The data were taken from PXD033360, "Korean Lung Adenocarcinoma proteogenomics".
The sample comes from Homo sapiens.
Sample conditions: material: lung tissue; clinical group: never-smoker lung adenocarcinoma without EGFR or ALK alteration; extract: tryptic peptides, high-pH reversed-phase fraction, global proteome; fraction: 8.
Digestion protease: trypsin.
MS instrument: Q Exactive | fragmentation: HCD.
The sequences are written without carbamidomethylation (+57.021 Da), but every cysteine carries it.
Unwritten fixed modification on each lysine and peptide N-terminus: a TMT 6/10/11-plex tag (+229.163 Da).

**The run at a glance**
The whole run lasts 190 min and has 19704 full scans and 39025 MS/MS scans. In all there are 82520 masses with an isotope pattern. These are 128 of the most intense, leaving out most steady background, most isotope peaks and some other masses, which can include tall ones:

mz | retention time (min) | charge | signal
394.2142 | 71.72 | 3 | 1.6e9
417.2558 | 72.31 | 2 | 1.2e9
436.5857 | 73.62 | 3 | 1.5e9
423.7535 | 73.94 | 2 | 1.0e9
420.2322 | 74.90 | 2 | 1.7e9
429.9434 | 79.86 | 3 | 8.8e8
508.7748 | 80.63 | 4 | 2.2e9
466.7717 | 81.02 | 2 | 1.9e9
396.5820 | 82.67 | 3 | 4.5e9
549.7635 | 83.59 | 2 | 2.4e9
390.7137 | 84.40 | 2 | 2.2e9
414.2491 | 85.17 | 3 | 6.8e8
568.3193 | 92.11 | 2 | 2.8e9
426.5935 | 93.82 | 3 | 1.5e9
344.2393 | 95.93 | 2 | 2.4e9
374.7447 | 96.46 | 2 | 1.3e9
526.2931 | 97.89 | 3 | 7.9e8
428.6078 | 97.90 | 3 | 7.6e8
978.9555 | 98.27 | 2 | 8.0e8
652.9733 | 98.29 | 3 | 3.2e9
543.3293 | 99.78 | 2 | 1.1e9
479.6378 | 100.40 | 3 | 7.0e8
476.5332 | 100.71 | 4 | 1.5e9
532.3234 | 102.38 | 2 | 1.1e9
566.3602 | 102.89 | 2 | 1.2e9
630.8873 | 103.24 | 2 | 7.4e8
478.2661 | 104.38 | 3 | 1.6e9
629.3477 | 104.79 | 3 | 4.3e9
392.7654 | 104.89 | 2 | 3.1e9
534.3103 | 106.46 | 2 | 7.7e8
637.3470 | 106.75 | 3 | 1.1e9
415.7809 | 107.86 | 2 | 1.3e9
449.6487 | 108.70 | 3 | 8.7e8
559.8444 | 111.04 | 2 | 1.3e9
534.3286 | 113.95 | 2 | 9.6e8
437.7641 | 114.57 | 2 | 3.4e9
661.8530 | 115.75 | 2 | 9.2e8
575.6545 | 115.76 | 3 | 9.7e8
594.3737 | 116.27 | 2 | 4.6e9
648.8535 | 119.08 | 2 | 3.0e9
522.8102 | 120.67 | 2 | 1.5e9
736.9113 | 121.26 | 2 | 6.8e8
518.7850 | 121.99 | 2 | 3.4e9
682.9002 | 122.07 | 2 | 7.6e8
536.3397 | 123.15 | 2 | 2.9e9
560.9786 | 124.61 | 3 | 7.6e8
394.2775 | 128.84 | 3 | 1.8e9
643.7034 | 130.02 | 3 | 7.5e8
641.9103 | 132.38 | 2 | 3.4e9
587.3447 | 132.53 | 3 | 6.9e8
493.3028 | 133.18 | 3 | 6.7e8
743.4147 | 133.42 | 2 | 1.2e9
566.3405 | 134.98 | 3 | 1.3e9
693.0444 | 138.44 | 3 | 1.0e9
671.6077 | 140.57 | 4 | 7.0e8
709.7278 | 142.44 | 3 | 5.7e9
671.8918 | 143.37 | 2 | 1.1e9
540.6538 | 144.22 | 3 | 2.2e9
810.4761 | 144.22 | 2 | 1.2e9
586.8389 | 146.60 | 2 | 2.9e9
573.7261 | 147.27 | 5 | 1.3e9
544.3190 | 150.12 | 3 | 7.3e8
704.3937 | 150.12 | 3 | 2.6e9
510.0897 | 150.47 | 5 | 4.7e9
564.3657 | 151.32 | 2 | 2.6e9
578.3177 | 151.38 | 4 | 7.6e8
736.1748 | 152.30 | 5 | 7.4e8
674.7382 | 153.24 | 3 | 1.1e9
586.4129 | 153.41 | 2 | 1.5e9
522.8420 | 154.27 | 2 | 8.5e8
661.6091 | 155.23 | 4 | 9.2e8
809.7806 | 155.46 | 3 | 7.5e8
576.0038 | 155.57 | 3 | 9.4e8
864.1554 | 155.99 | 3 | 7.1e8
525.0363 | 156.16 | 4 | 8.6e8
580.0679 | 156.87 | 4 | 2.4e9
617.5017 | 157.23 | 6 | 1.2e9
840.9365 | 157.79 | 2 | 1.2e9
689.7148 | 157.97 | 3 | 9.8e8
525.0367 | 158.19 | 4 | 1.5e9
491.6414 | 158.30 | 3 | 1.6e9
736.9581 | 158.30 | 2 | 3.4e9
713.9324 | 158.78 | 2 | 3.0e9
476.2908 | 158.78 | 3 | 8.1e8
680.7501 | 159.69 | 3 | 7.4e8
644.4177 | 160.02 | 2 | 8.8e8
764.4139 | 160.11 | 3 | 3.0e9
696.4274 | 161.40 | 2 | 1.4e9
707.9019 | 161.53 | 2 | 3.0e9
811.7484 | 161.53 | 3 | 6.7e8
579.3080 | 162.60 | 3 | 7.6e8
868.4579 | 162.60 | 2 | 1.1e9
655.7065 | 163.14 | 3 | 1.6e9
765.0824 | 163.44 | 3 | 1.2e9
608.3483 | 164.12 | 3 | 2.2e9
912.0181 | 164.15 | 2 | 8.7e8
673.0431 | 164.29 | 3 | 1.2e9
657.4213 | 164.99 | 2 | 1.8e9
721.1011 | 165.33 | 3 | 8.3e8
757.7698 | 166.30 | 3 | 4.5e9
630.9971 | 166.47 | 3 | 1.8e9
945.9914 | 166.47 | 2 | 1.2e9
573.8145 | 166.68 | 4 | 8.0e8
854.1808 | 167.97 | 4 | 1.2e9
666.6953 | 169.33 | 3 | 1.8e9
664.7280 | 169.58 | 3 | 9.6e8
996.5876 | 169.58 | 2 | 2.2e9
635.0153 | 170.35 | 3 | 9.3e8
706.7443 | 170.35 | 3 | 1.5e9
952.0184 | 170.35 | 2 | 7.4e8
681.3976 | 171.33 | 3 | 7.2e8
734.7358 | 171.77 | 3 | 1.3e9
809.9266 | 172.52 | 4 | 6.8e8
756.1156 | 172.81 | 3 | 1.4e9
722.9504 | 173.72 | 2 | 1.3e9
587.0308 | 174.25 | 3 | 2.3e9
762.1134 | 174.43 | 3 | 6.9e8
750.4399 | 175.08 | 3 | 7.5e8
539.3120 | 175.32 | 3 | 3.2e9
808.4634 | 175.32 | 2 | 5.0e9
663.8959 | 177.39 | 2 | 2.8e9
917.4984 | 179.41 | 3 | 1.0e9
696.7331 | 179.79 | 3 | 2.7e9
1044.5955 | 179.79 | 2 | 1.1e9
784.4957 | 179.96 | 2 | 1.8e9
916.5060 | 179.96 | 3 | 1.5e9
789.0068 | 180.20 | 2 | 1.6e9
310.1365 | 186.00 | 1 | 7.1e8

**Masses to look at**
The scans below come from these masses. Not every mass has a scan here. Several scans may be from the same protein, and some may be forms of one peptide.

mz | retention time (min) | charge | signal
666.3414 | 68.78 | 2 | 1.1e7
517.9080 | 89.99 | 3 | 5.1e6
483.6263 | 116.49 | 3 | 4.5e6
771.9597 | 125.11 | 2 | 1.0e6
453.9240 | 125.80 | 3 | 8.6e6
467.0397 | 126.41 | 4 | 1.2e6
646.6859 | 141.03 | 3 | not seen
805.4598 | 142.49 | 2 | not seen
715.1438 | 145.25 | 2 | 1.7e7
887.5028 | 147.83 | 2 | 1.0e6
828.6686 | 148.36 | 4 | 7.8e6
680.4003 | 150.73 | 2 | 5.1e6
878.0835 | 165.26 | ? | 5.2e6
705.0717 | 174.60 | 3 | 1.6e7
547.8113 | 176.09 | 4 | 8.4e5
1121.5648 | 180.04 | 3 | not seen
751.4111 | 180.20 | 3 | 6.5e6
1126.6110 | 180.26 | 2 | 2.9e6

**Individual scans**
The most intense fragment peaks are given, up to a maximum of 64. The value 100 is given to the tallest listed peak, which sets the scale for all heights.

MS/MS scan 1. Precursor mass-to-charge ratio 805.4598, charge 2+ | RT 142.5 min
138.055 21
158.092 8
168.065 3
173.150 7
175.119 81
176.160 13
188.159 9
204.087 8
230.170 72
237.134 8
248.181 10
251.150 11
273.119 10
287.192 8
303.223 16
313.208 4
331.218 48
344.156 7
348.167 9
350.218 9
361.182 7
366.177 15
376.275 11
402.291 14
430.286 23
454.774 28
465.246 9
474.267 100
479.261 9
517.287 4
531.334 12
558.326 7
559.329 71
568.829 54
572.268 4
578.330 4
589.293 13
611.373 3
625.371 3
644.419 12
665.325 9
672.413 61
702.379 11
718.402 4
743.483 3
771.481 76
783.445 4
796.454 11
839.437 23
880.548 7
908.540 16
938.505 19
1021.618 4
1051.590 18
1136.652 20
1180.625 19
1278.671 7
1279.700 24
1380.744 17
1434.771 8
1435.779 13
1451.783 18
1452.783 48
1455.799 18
Peaks accounted for: 474.27 [y4], 175.12 [y1], 771.48 [b5], 230.17 [intact tag], 559.33 [b3], 672.41 [b4], 568.83 [b8 2+], 331.22 [b1], 454.77 [b6 2+], 1279.70 [y11], 839.44 [y7], 430.29 [b2], 1136.65 [b8], 938.51 [y8], 1180.63 [y10], 1051.59 [y9], 908.54 [b6], 303.22 [a1], 366.18 [internal-HID], 402.29 [a2], 589.29 [y5], 531.33 [a3], 644.42 [a4], 251.15 [internal-HI], 796.45 [precursor-H2O 2+], 702.38 [y6], 273.12 [y2-NH3], 350.22 [internal-IVH], 479.26 [internal-EIVH], 465.25 [internal-VHID], 237.13 [internal-VH], 158.09 [y1-NH3], 880.55 [a6], 344.16 [y3-NH3], 361.18 [y3], 1021.62 [b7], 718.40 [b11 2+], 572.27 [y5-NH3], 625.37 [b9 2+], 743.48 [a5]
Proposed peptide: TVEIVHIDIADR
Confidence: almost certain, 99%
From: Phosphatidylinositol transfer protein beta isoform (PITPNB, P48739)

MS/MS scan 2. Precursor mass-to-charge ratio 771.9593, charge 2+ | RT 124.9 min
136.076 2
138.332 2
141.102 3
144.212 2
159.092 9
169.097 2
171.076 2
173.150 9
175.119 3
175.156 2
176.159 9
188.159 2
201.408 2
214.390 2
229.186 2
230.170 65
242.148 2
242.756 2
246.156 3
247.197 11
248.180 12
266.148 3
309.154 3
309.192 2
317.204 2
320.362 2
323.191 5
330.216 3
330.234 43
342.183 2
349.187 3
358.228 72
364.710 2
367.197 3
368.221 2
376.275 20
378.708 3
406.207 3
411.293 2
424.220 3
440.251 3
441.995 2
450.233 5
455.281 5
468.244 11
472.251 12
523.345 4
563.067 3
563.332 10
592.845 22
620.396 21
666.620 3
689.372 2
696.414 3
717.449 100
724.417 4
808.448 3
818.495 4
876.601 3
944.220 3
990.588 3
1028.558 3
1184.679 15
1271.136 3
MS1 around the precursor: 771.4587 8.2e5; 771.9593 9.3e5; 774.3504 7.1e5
Peaks accounted for: 717.45 [y4], 358.23 [b1], 230.17 [intact tag], 330.23 [a1], 592.85 [y9 2+], 620.40 [y3], 376.28 [y1], 1184.68 [y9], 468.24 [internal-PPATT], 455.28 [b2], 724.42 [b5], 818.50 [y5], 523.35 [y2], 990.59 [y7], 367.20 [internal-PPAT], 141.10 [internal-PA-CO], 266.15 [internal-PPA], 342.18 [internal-PPF], 169.10 [internal-PA]
Proposed peptide: QPPATTPPFK at M+1
Confidence: almost certain, 99%
From: E3 ubiquitin-protein ligase RNF213 (RNF213, Q63HN8)

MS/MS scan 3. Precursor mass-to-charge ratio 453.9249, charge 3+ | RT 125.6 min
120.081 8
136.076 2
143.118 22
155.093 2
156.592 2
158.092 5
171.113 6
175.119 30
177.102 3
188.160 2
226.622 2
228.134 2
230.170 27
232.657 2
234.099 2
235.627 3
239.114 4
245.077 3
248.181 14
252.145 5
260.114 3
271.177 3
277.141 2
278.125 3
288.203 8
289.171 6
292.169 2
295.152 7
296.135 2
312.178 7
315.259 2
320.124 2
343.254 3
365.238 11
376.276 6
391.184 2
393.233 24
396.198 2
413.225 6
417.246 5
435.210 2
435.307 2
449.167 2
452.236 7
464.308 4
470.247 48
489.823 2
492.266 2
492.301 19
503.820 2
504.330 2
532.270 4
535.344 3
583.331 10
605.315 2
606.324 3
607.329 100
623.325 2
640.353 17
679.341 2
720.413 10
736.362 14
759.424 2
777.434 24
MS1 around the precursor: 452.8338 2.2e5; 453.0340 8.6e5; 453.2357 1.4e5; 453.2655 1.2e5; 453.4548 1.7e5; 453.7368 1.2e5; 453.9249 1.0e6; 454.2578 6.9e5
Peaks accounted for: 607.33 [b3], 470.25 [y4], 175.12 [y1], 230.17 [intact tag], 393.23 [b1], 777.43 [b5], 143.12 [internal-LG-CO], 492.30 [b2], 640.35 [y6], 365.24 [a1], 720.41 [b4], 583.33 [y5], 452.24 [y4-H2O], 295.15 [y2-NH3], 312.18 [y2], 171.11 [internal-LG], 413.23 [y3], 158.09 [y1-NH3], 464.31 [a2], 239.11 [internal-TH], 278.13 [internal-GTH-H2O], 235.63 [y4 2+], 296.14 [internal-GTH], 136.08 [immonium Y], 226.62 [y4-H2O 2+], 292.17 [y5 2+], 228.13 [internal-GLG], 156.59 [y2 2+], 623.33 [y6-NH3], 759.42 [b5-H2O], 396.20 [y3-NH3]
Proposed peptide: YVDLGLGTHR
Confidence: almost certain, 99%
From: E3 ubiquitin-protein ligase RNF213 (RNF213, Q63HN8)

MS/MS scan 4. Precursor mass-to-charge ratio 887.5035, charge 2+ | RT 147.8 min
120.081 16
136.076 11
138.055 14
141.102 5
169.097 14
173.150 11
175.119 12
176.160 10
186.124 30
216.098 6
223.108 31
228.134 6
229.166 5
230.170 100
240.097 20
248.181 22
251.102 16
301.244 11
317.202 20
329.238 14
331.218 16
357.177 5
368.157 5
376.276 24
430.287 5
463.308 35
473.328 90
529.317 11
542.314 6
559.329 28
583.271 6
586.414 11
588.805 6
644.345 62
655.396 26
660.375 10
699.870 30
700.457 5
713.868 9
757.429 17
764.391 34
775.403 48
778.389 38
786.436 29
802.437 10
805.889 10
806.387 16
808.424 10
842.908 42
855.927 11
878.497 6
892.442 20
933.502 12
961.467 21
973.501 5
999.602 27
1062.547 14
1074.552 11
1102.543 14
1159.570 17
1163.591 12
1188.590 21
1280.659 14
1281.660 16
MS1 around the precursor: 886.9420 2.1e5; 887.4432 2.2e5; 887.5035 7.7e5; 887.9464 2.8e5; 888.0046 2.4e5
Peaks accounted for: 230.17 [intact tag], 473.33 [y2], 775.40 [b5], 559.33 [b3], 999.60 [y7], 376.28 [y1], 1188.59 [b9], 961.47 [b7], 317.20 [b1], 586.41 [y3], 1074.55 [b8], 660.38 [b4], 878.50 [precursor-H2O 2+], 700.46 [y4], 357.18 [internal-EIN], 430.29 [b2]
Proposed peptide: SLETN[Deamidated]GEINLPK
Confidence: almost certain, 99%
From: E3 ubiquitin-protein ligase RNF213 (RNF213, Q63HN8)

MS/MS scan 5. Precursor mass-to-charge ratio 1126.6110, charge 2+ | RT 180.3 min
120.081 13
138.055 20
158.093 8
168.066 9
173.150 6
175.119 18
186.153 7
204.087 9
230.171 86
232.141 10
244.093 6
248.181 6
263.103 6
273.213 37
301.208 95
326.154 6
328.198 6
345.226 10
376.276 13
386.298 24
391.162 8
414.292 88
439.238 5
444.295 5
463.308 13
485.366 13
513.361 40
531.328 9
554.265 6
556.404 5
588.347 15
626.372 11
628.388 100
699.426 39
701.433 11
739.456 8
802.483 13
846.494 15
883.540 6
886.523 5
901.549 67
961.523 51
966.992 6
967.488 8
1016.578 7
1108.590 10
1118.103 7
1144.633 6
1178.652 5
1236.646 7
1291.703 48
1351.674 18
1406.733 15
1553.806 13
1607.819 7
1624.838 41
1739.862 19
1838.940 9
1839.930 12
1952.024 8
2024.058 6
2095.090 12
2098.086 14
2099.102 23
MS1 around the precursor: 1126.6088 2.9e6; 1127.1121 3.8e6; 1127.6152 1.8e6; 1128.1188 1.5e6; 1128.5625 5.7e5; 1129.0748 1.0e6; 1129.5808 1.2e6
Peaks accounted for: 628.39 [b4], 301.21 [b1], 414.29 [b2], 230.17 [intact tag], 901.55 [y9], 961.52 [b7], 1291.70 [y12], 1624.84 [y15], 513.36 [b3], 699.43 [b5], 273.21 [a1], 386.30 [a2], 1739.86 [y16], 175.12 [y1], 1351.67 [b10], 1406.73 [y13], 588.35 [y6], 846.49 [b6], 802.48 [y8], 485.37 [a3], 1553.81 [y14], 120.08 [immonium F], 1839.93 [y17 13C], 701.43 [y7], 1108.59 [b8], 232.14 [y2], 345.23 [y3], 531.33 [y5], 1838.94 [y17], 391.16 [internal-DFQ], 1952.02 [y18], 158.09 [y1-NH3], 1016.58 [y10], 1118.10 [precursor-NH3 2+], 1236.65 [b9], 1607.82 [y15-NH3], 1144.63 [y11], 328.20 [y3-NH3], 244.09 [internal-QD], 263.10 [internal-FD], 883.54 [y9-H2O], 444.30 [y4]
Proposed peptide: ALVDAFDFQDVTLGSVLGR
Confidence: almost certain, 99%
From: Peroxisomal acyl-coenzyme A oxidase 1 (ACOX1, Q15067)

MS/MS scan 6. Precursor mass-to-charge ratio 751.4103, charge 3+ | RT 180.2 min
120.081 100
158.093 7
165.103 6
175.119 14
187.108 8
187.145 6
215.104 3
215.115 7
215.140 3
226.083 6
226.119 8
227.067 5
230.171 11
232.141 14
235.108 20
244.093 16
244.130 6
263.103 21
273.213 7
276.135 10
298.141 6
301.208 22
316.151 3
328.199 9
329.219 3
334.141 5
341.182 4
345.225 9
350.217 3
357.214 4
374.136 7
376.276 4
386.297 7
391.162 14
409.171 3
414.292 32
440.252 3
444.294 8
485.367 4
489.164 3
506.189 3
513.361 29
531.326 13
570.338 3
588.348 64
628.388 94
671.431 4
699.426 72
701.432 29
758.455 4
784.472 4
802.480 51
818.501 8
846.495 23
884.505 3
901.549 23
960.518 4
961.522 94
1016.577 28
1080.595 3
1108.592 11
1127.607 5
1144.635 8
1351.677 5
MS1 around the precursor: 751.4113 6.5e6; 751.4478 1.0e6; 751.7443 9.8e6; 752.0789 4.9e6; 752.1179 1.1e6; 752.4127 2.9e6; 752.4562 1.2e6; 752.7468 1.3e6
The same neutral mass as scan 5, in a different charge state and at about the same time. The peaks in common include scan 5's y4, y5, y6, y7, y8, y9, y10 and y11.
Peaks accounted for: 120.08 [immonium F], 628.39 [b4], 961.52 [b7], 699.43 [b5], 588.35 [y6], 802.48 [y8], 414.29 [b2], 513.36 [b3], 701.43 [y7], 1016.58 [y10], 901.55 [y9], 846.50 [b6], 301.21 [b1], 263.10 [internal-FD], 235.11 [internal-FD-CO], 244.09 [internal-QD], 391.16 [internal-DFQ], 232.14 [y2], 175.12 [y1], 531.33 [y5], 1108.59 [b8], 230.17 [intact tag], 276.14 [internal-FQ], 345.23 [y3], 328.20 [y3-NH3], 1144.64 [y11], 818.50 [a6], 187.11 [internal-SV], 226.12 [internal-GSV-H2O], 444.29 [y4], 158.09 [y1-NH3], 215.12 [y2-NH3], 273.21 [a1], 386.30 [a2], 298.14 [internal-DVT-H2O], 187.15 [internal-TL-CO], 244.13 [internal-GSV], 1351.68 [b10], 334.14 [internal-DAF], 1127.61 [y11-NH3], 357.21 [internal-LGSV], 485.37 [a3], 784.47 [y8-H2O], 671.43 [a5], 316.15 [internal-DVT], 1080.60 [a8], 215.14 [internal-TL], 215.10 [internal-VD], 570.34 [y6-H2O], 506.19 [internal-DFQD]
Proposed peptide: ALVDAFDFQDVTLGSVLGR
Confidence: almost certain, 99%
From: Peroxisomal acyl-coenzyme A oxidase 1 (ACOX1, Q15067)

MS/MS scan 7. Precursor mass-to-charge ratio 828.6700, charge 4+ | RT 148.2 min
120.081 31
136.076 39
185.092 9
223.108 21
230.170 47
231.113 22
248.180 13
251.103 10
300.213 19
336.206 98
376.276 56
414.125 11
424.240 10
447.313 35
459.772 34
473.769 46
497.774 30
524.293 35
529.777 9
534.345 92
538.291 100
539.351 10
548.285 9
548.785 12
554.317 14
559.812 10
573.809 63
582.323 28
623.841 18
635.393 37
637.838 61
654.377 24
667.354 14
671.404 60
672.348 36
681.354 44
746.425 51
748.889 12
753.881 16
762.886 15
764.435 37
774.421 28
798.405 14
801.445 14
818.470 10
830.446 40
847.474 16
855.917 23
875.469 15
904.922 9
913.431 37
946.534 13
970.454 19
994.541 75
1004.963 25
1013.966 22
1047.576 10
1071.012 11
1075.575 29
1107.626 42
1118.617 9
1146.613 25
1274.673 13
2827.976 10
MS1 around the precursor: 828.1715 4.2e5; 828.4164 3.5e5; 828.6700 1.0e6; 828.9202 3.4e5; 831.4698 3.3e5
Peaks accounted for: 538.29 [b7 2+], 336.21 [b4 2+], 534.35 [y3], 994.54 [y7-CH4SO], 573.81 [b8 2+], 637.84 [b9 2+], 671.40 [b4], 376.28 [y1], 746.43 [y5-H2O], 230.17 [intact tag], 473.77 [b6 2+], 681.35 [b10 2+], 1107.63 [y8-CH4SO], 136.08 [immonium Y], 913.43 [b14 2+], 764.44 [y5], 635.39 [y4], 672.35 [b10-H2O 2+], 447.31 [y2], 120.08 [immonium F], 497.77 [y7-CH4SO 2+], 1075.58 [b7], 1004.96 [b16-H2O 2+], 1146.61 [b8], 654.38 [b4-NH3], 855.92 [b13 2+], 1013.97 [b16 2+], 223.11 [internal-SY-CO], 970.45 [b15 2+], 753.88 [b11-H2O 2+], 847.47 [y6-CH4SO], 762.89 [b11 2+], 798.41 [b12 2+], 801.45 [b5-NH3], 1274.67 [b9], 946.53 [b6], 251.10 [internal-SY], 539.35 [b3-NH3], 818.47 [b5], 1047.58 [a7], 904.92 [b14-NH3 2+], 1118.62 [a8], 529.78 [y7 2+]
Proposed peptide: RAVDFQEAQSYADDNSLLFM[Oxidation]ETSAK at M+1
Confidence: highly likely, 90%
From: Ras-related protein Rab-5A (RAB5A, P20339)

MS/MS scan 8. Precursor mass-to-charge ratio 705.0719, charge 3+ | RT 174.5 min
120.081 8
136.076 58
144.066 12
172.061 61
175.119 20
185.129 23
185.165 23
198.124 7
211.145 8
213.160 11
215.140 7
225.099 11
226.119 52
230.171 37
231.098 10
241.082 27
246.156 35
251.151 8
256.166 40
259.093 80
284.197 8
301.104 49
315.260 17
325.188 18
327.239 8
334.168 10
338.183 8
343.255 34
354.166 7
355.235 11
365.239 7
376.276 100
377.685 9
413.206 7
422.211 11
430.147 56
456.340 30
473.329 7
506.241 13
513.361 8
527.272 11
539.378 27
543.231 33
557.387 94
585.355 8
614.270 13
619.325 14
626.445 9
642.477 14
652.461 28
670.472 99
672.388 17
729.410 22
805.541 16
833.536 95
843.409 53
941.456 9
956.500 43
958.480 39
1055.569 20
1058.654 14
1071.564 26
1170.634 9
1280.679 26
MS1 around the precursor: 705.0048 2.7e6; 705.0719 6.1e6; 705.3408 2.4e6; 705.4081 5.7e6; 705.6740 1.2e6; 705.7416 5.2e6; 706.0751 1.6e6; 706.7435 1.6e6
Peaks accounted for: 670.47 [b4], 833.54 [b5], 557.39 [b3], 136.08 [immonium Y], 843.41 [y7], 226.12 [internal-PQ], 956.50 [y8], 230.17 [intact tag], 246.16 [y2], 343.26 [b1], 456.34 [b2], 652.46 [b4-H2O], 539.38 [b3-H2O], 1280.68 [y11], 185.17 [internal-VL-CO], 1055.57 [y9], 175.12 [y1], 325.19 [internal-PQV], 315.26 [a1], 805.54 [a5], 642.48 [a4], 1058.65 [b7], 619.33 [y5], 506.24 [y4], 422.21 [y7 2+], 213.16 [internal-VL], 225.10 [internal-HS], 251.15 [internal-LH], 338.18 [internal-LHS], 198.12 [internal-PQ-CO], 413.21 [y7-H2O 2+], 215.14 [internal-LT]
Proposed peptide: ILTIYPQVLHSLMEAR
Confidence: almost certain, 99%
From: E3 ubiquitin-protein ligase RNF213 (RNF213, Q63HN8)

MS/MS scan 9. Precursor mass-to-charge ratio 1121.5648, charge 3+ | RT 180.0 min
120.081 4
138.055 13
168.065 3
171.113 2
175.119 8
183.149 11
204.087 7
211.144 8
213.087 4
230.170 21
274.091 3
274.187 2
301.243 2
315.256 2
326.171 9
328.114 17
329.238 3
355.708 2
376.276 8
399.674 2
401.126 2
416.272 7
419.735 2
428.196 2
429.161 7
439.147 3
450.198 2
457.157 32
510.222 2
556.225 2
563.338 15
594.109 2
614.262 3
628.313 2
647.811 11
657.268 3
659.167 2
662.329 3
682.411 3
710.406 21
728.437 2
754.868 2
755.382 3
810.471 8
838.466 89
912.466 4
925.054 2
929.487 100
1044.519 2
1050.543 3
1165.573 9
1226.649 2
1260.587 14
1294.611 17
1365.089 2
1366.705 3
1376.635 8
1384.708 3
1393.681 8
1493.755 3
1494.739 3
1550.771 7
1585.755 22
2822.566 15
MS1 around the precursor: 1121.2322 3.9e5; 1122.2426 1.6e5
Peaks accounted for: none made
Proposed peptide: unassigned

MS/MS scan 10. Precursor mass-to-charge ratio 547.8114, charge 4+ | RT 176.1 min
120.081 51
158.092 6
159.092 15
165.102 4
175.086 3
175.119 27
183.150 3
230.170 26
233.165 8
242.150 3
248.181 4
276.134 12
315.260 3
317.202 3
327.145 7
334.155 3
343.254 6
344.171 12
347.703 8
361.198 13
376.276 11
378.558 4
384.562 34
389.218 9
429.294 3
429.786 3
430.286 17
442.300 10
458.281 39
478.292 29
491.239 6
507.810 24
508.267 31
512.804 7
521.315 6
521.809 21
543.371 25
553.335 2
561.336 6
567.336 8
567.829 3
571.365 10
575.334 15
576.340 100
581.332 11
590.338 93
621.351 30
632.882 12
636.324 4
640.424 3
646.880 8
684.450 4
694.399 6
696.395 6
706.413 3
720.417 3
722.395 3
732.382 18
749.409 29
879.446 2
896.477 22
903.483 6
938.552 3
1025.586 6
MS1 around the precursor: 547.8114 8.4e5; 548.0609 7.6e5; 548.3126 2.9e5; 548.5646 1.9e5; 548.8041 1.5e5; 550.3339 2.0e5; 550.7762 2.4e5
Peaks accounted for: 590.34 [b8 2+], 120.08 [immonium F], 458.28 [b2], 508.27 [y3], 621.35 [y4], 749.41 [y5], 478.29 [b6 2+], 175.12 [y1], 230.17 [intact tag], 543.37 [a3], 896.48 [y6], 521.81 [b7 2+], 732.38 [y5-NH3], 430.29 [a2], 159.09 [immonium W], 361.20 [y2], 276.13 [internal-FQ], 344.17 [y2-NH3], 581.33 [b8-H2O 2+], 571.37 [b3], 389.22 [internal-IFQ], 646.88 [b9 2+], 512.80 [b7-H2O 2+], 158.09 [y1-NH3], 491.24 [y3-NH3], 1025.59 [b7-NH3], 343.25 [b1], 684.45 [b4], 315.26 [a1], 720.42 [b10 2+], 334.16 [internal-FW], 938.55 [b6-NH3], 242.15 [internal-QL], 879.45 [y6-NH3]
Proposed peptide: IDLLRDSHIFQLFWR
Confidence: almost certain, 99%
From: E3 ubiquitin-protein ligase RNF213 (RNF213, Q63HN8)

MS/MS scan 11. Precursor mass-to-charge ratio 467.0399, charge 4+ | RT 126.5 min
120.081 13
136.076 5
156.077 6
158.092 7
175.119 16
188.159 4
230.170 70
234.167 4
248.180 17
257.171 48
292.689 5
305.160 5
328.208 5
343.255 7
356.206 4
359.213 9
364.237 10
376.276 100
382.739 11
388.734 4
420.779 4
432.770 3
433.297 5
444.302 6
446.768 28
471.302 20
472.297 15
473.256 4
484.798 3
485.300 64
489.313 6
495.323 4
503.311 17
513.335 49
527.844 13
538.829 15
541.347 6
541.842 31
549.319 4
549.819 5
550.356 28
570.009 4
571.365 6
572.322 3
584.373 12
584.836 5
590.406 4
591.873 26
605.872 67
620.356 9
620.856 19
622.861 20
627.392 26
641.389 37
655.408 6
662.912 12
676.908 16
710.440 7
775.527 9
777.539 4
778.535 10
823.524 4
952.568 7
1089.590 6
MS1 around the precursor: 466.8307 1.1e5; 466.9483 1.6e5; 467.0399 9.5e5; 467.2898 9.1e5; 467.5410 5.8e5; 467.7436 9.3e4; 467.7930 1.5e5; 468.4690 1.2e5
Peaks accounted for: 376.28 [y1], 230.17 [intact tag], 605.87 [b8 2+], 485.30 [b6 2+], 513.34 [y2], 257.17 [y2 2+], 641.39 [b9 2+], 541.84 [b7 2+], 676.91 [b10 2+], 472.30 [b2], 584.37 [y3], 364.24 [b4 2+], 359.21 [b1], 952.57 [b6-NH3], 710.44 [b4-NH3], 444.30 [a2], 571.37 [b3], 655.41 [y4], 292.69 [y3 2+], 328.21 [y4 2+], 420.78 [b5 2+], 823.52 [b5-NH3], 495.32 [y2-H2O]
Proposed peptide: ELVRLEIQAAHK
Confidence: almost certain, 99%
From: Protein FAM83E (FAM83E, Q2M2I3)

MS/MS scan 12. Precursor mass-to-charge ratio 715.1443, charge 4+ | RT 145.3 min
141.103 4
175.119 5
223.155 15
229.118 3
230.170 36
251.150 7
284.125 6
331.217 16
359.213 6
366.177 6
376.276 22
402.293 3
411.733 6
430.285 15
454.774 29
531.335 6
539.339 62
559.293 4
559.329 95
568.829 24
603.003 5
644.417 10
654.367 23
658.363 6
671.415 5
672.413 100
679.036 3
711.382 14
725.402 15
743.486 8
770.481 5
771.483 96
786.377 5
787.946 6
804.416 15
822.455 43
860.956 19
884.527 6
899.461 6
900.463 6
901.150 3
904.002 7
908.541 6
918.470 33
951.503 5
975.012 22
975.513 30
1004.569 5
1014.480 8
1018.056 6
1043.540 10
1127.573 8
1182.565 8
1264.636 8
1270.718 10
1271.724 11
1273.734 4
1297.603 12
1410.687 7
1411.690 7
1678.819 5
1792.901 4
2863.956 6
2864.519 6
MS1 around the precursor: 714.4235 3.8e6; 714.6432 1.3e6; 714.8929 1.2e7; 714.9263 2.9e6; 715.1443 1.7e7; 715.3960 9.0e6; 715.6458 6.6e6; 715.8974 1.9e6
Peaks accounted for: 672.41 [b4], 771.48 [b5], 559.33 [b3], 539.34 [y2], 822.46 [y5], 230.17 [intact tag], 918.47 [y14 2+], 975.51 [y15 2+ 13C], 454.77 [b6 2+], 568.83 [b8 2+], 654.37 [y3], 975.01 [y15 2+], 376.28 [y1], 860.96 [y13 2+], 331.22 [b1], 430.29 [b2], 223.16 [internal-HI-CO], 725.40 [y4], 804.42 [y12 2+], 711.38 [y10 2+], 644.42 [a4], 1043.54 [y16 2+], 743.49 [a5], 251.15 [internal-HI], 904.00 [b14 2+], 531.34 [a3], 284.13 [internal-PAD], 411.73 [y5 2+], 366.18 [internal-HID], 1018.06 [b16 2+], 787.95 [b12-NH3 2+], 908.54 [b6], 603.00 [b14 3+], 951.50 [y6], 679.04 [b16 3+], 402.29 [a2], 229.12 [internal-VE]
Proposed peptide: TVEIVHIDIADRSQVEPADYK at M+1
Confidence: almost certain, 99%
From: Phosphatidylinositol transfer protein beta isoform (PITPNB, P48739)

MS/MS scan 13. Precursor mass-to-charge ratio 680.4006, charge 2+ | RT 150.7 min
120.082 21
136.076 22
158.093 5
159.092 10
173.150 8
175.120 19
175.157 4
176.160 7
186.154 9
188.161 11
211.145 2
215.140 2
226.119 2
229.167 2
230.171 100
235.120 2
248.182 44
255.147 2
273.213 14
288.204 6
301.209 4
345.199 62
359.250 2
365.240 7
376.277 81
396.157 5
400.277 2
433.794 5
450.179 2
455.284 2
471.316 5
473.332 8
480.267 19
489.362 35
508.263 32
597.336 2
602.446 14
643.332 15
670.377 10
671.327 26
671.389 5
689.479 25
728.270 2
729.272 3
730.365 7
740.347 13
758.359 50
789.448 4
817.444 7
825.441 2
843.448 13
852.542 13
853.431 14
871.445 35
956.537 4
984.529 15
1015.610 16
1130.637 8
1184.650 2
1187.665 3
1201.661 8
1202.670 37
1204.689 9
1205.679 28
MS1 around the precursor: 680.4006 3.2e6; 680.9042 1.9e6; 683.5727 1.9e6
Peaks accounted for: 230.17 [intact tag], 376.28 [y1], 345.20 [b1], 758.36 [b4], 489.36 [y2], 871.45 [b5], 508.26 [b2], 671.33 [b3], 689.48 [y4], 136.08 [immonium Y], 480.27 [a2], 1015.61 [y6], 643.33 [a3], 984.53 [b6], 602.45 [y3], 853.43 [b5-H2O], 852.54 [y5], 740.35 [b4-H2O], 843.45 [a5], 730.37 [a4], 956.54 [a6], 359.25 [y1-NH3]
Proposed peptide: DYYSLIK
Confidence: almost certain, 99%
From: E3 ubiquitin-protein ligase RNF213 (RNF213, Q63HN8)

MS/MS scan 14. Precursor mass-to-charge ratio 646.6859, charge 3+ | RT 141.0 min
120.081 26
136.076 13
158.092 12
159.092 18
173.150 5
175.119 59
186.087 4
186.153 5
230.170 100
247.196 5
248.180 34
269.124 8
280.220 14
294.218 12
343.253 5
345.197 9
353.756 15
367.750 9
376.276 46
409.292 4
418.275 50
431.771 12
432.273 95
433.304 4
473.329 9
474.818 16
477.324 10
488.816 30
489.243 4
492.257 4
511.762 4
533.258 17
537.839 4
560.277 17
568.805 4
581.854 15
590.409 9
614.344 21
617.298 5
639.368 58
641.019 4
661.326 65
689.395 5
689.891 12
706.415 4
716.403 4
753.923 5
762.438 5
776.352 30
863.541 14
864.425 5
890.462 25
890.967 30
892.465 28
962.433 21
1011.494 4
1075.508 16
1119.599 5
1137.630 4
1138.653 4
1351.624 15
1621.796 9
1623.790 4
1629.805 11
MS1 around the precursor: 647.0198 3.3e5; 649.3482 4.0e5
Peaks accounted for: 230.17 [intact tag], 432.27 [b3 2+], 661.33 [y6], 175.12 [y1], 639.37 [b6 2+], 776.35 [y7], 488.82 [b4 2+], 120.08 [immonium F], 962.43 [y8], 159.09 [immonium W], 560.28 [y5], 1075.51 [y9], 1351.62 [y11], 581.85 [b5 2+], 863.54 [b3], 689.89 [b7 2+], 158.09 [y1-NH3], 294.22 [b1 2+], 367.75 [b2 2+], 753.92 [b9 2+], 186.09 [internal-GQ], 489.24 [y4], 716.40 [b8-H2O 2+]
Proposed peptide: KFEIWDTAGQER
Confidence: almost certain, 99%
From: Ras-related protein Rab-5A (RAB5A, P20339) (or a close relative)

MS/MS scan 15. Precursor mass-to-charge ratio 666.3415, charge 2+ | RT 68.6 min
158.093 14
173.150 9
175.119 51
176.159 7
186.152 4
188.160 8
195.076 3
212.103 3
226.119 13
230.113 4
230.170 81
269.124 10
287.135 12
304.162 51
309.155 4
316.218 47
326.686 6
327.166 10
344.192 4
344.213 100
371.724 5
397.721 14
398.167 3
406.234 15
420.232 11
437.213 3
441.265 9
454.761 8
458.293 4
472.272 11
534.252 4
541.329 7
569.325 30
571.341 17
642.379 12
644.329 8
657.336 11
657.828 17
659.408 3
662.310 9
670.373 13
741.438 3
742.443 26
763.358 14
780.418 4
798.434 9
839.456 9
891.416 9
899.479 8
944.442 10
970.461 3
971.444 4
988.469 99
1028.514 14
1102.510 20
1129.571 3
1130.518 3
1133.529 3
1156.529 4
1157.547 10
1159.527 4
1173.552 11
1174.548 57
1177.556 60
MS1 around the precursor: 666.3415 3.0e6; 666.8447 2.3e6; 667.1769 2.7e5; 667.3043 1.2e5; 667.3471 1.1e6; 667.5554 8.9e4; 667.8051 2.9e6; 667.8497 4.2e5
Peaks accounted for: 344.21 [b1], 988.47 [y8], 230.17 [intact tag], 175.12 [y1], 304.16 [y2], 316.22 [a1], 569.33 [b3], 657.83 [precursor-NH3 2+], 763.36 [y6], 1028.51 [b7], 158.09 [y1-NH3], 226.12 [internal-PQ], 670.37 [b4], 287.14 [y2-NH3], 642.38 [a4], 657.34 [precursor-H2O 2+], 327.17 [internal-PQT], 441.27 [b2], 891.42 [y7], 662.31 [y5], 798.43 [b5], 899.48 [b6], 541.33 [a3], 230.11 [internal-QT], 534.25 [y4], 971.44 [y8-NH3], 780.42 [b5-H2O], 309.16 [internal-PQT-H2O], 970.46 [y8-H2O], 212.10 [internal-QT-H2O]
Proposed peptide: NPQTQTEER
Confidence: almost certain, 99%
From: E3 ubiquitin-protein ligase RNF213 (RNF213, Q63HN8)

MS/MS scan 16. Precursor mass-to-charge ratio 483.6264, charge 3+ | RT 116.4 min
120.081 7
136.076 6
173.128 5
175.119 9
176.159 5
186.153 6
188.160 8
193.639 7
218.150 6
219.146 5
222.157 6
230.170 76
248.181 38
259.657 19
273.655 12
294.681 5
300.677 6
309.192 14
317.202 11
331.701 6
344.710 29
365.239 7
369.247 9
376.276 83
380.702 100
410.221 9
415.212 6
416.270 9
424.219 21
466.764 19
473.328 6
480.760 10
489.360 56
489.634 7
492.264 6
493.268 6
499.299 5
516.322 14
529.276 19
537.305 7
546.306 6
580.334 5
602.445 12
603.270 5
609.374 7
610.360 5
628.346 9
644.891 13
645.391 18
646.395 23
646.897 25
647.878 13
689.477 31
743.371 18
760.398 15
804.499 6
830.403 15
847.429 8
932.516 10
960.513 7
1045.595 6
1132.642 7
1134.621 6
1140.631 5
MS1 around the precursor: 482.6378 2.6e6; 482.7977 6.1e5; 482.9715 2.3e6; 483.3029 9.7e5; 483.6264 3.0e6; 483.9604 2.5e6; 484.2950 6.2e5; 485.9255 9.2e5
Peaks accounted for: 380.70 [b4 2+], 376.28 [y1], 230.17 [intact tag], 489.36 [y2], 689.48 [y4], 424.22 [b5 2+], 529.28 [b2-NH3], 743.37 [b4-NH3], 760.40 [b4], 830.40 [b5-NH3], 273.66 [b2 2+], 602.45 [y3], 480.76 [b6 2+], 932.52 [a6], 628.35 [b3-NH3], 847.43 [b5], 537.31 [b7 2+], 960.51 [b6], 193.64 [b1 2+], 1045.60 [y7-H2O], 415.21 [b5-H2O 2+], 546.31 [b2], 804.50 [y5]
Proposed peptide: RCVDSLLK
Confidence: almost certain, 99%
From: E3 ubiquitin-protein ligase RNF213 (RNF213, Q63HN8)

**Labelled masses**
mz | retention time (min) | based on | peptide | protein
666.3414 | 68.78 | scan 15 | NPQTQTEER | RNF213
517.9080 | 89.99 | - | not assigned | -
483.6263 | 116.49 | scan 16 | RCVDSLLK | RNF213
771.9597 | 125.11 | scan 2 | QPPATTPPFK at M+1 | RNF213
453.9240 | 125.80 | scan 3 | YVDLGLGTHR | RNF213
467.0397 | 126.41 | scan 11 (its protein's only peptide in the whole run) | ELVRLEIQAAHK | FAM83E (rests on one peptide)
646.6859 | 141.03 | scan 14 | KFEIWDTAGQER | RAB5A (or a close relative)
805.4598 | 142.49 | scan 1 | TVEIVHIDIADR | PITPNB
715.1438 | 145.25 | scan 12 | TVEIVHIDIADRSQVEPADYK at M+1 | PITPNB
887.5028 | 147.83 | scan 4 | SLETN[Deamidated]GEINLPK | RNF213
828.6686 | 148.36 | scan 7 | RAVDFQEAQSYADDNSLLFM[Oxidation]ETSAK at M+1 | RAB5A
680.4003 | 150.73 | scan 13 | DYYSLIK | RNF213
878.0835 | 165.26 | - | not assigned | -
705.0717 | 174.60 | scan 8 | ILTIYPQVLHSLMEAR | RNF213
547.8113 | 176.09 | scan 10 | IDLLRDSHIFQLFWR | RNF213
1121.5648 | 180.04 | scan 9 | not assigned | -
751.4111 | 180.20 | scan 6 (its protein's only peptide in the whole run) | ALVDAFDFQDVTLGSVLGR | ACOX1 (rests on one peptide)
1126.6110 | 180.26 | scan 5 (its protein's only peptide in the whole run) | ALVDAFDFQDVTLGSVLGR | ACOX1 (rests on one peptide)

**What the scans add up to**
- Scans 1 and 12: 2 peptides of Phosphatidylinositol transfer protein beta isoform (PITPNB, P48739). These scans cover residues 135-155 of its 271 residues.
- Scans 2, 3, 4, 8, 10, 13, 15 and 16: 8 peptides of E3 ubiquitin-protein ligase RNF213 (RNF213, Q63HN8). These scans cover residues 298-307, 1155-1162, 1224-1238, 2955-2961, 3128-3137, 3831-3846, 4842-4853 and 5143-5151 of its 5207 residues.
- Scans 7 and 14: 2 peptides of Ras-related protein Rab-5A (RAB5A, P20339). These scans cover residues 70-81 and 141-165 of its 215 residues. 1 of the peptides could also come from a close relative.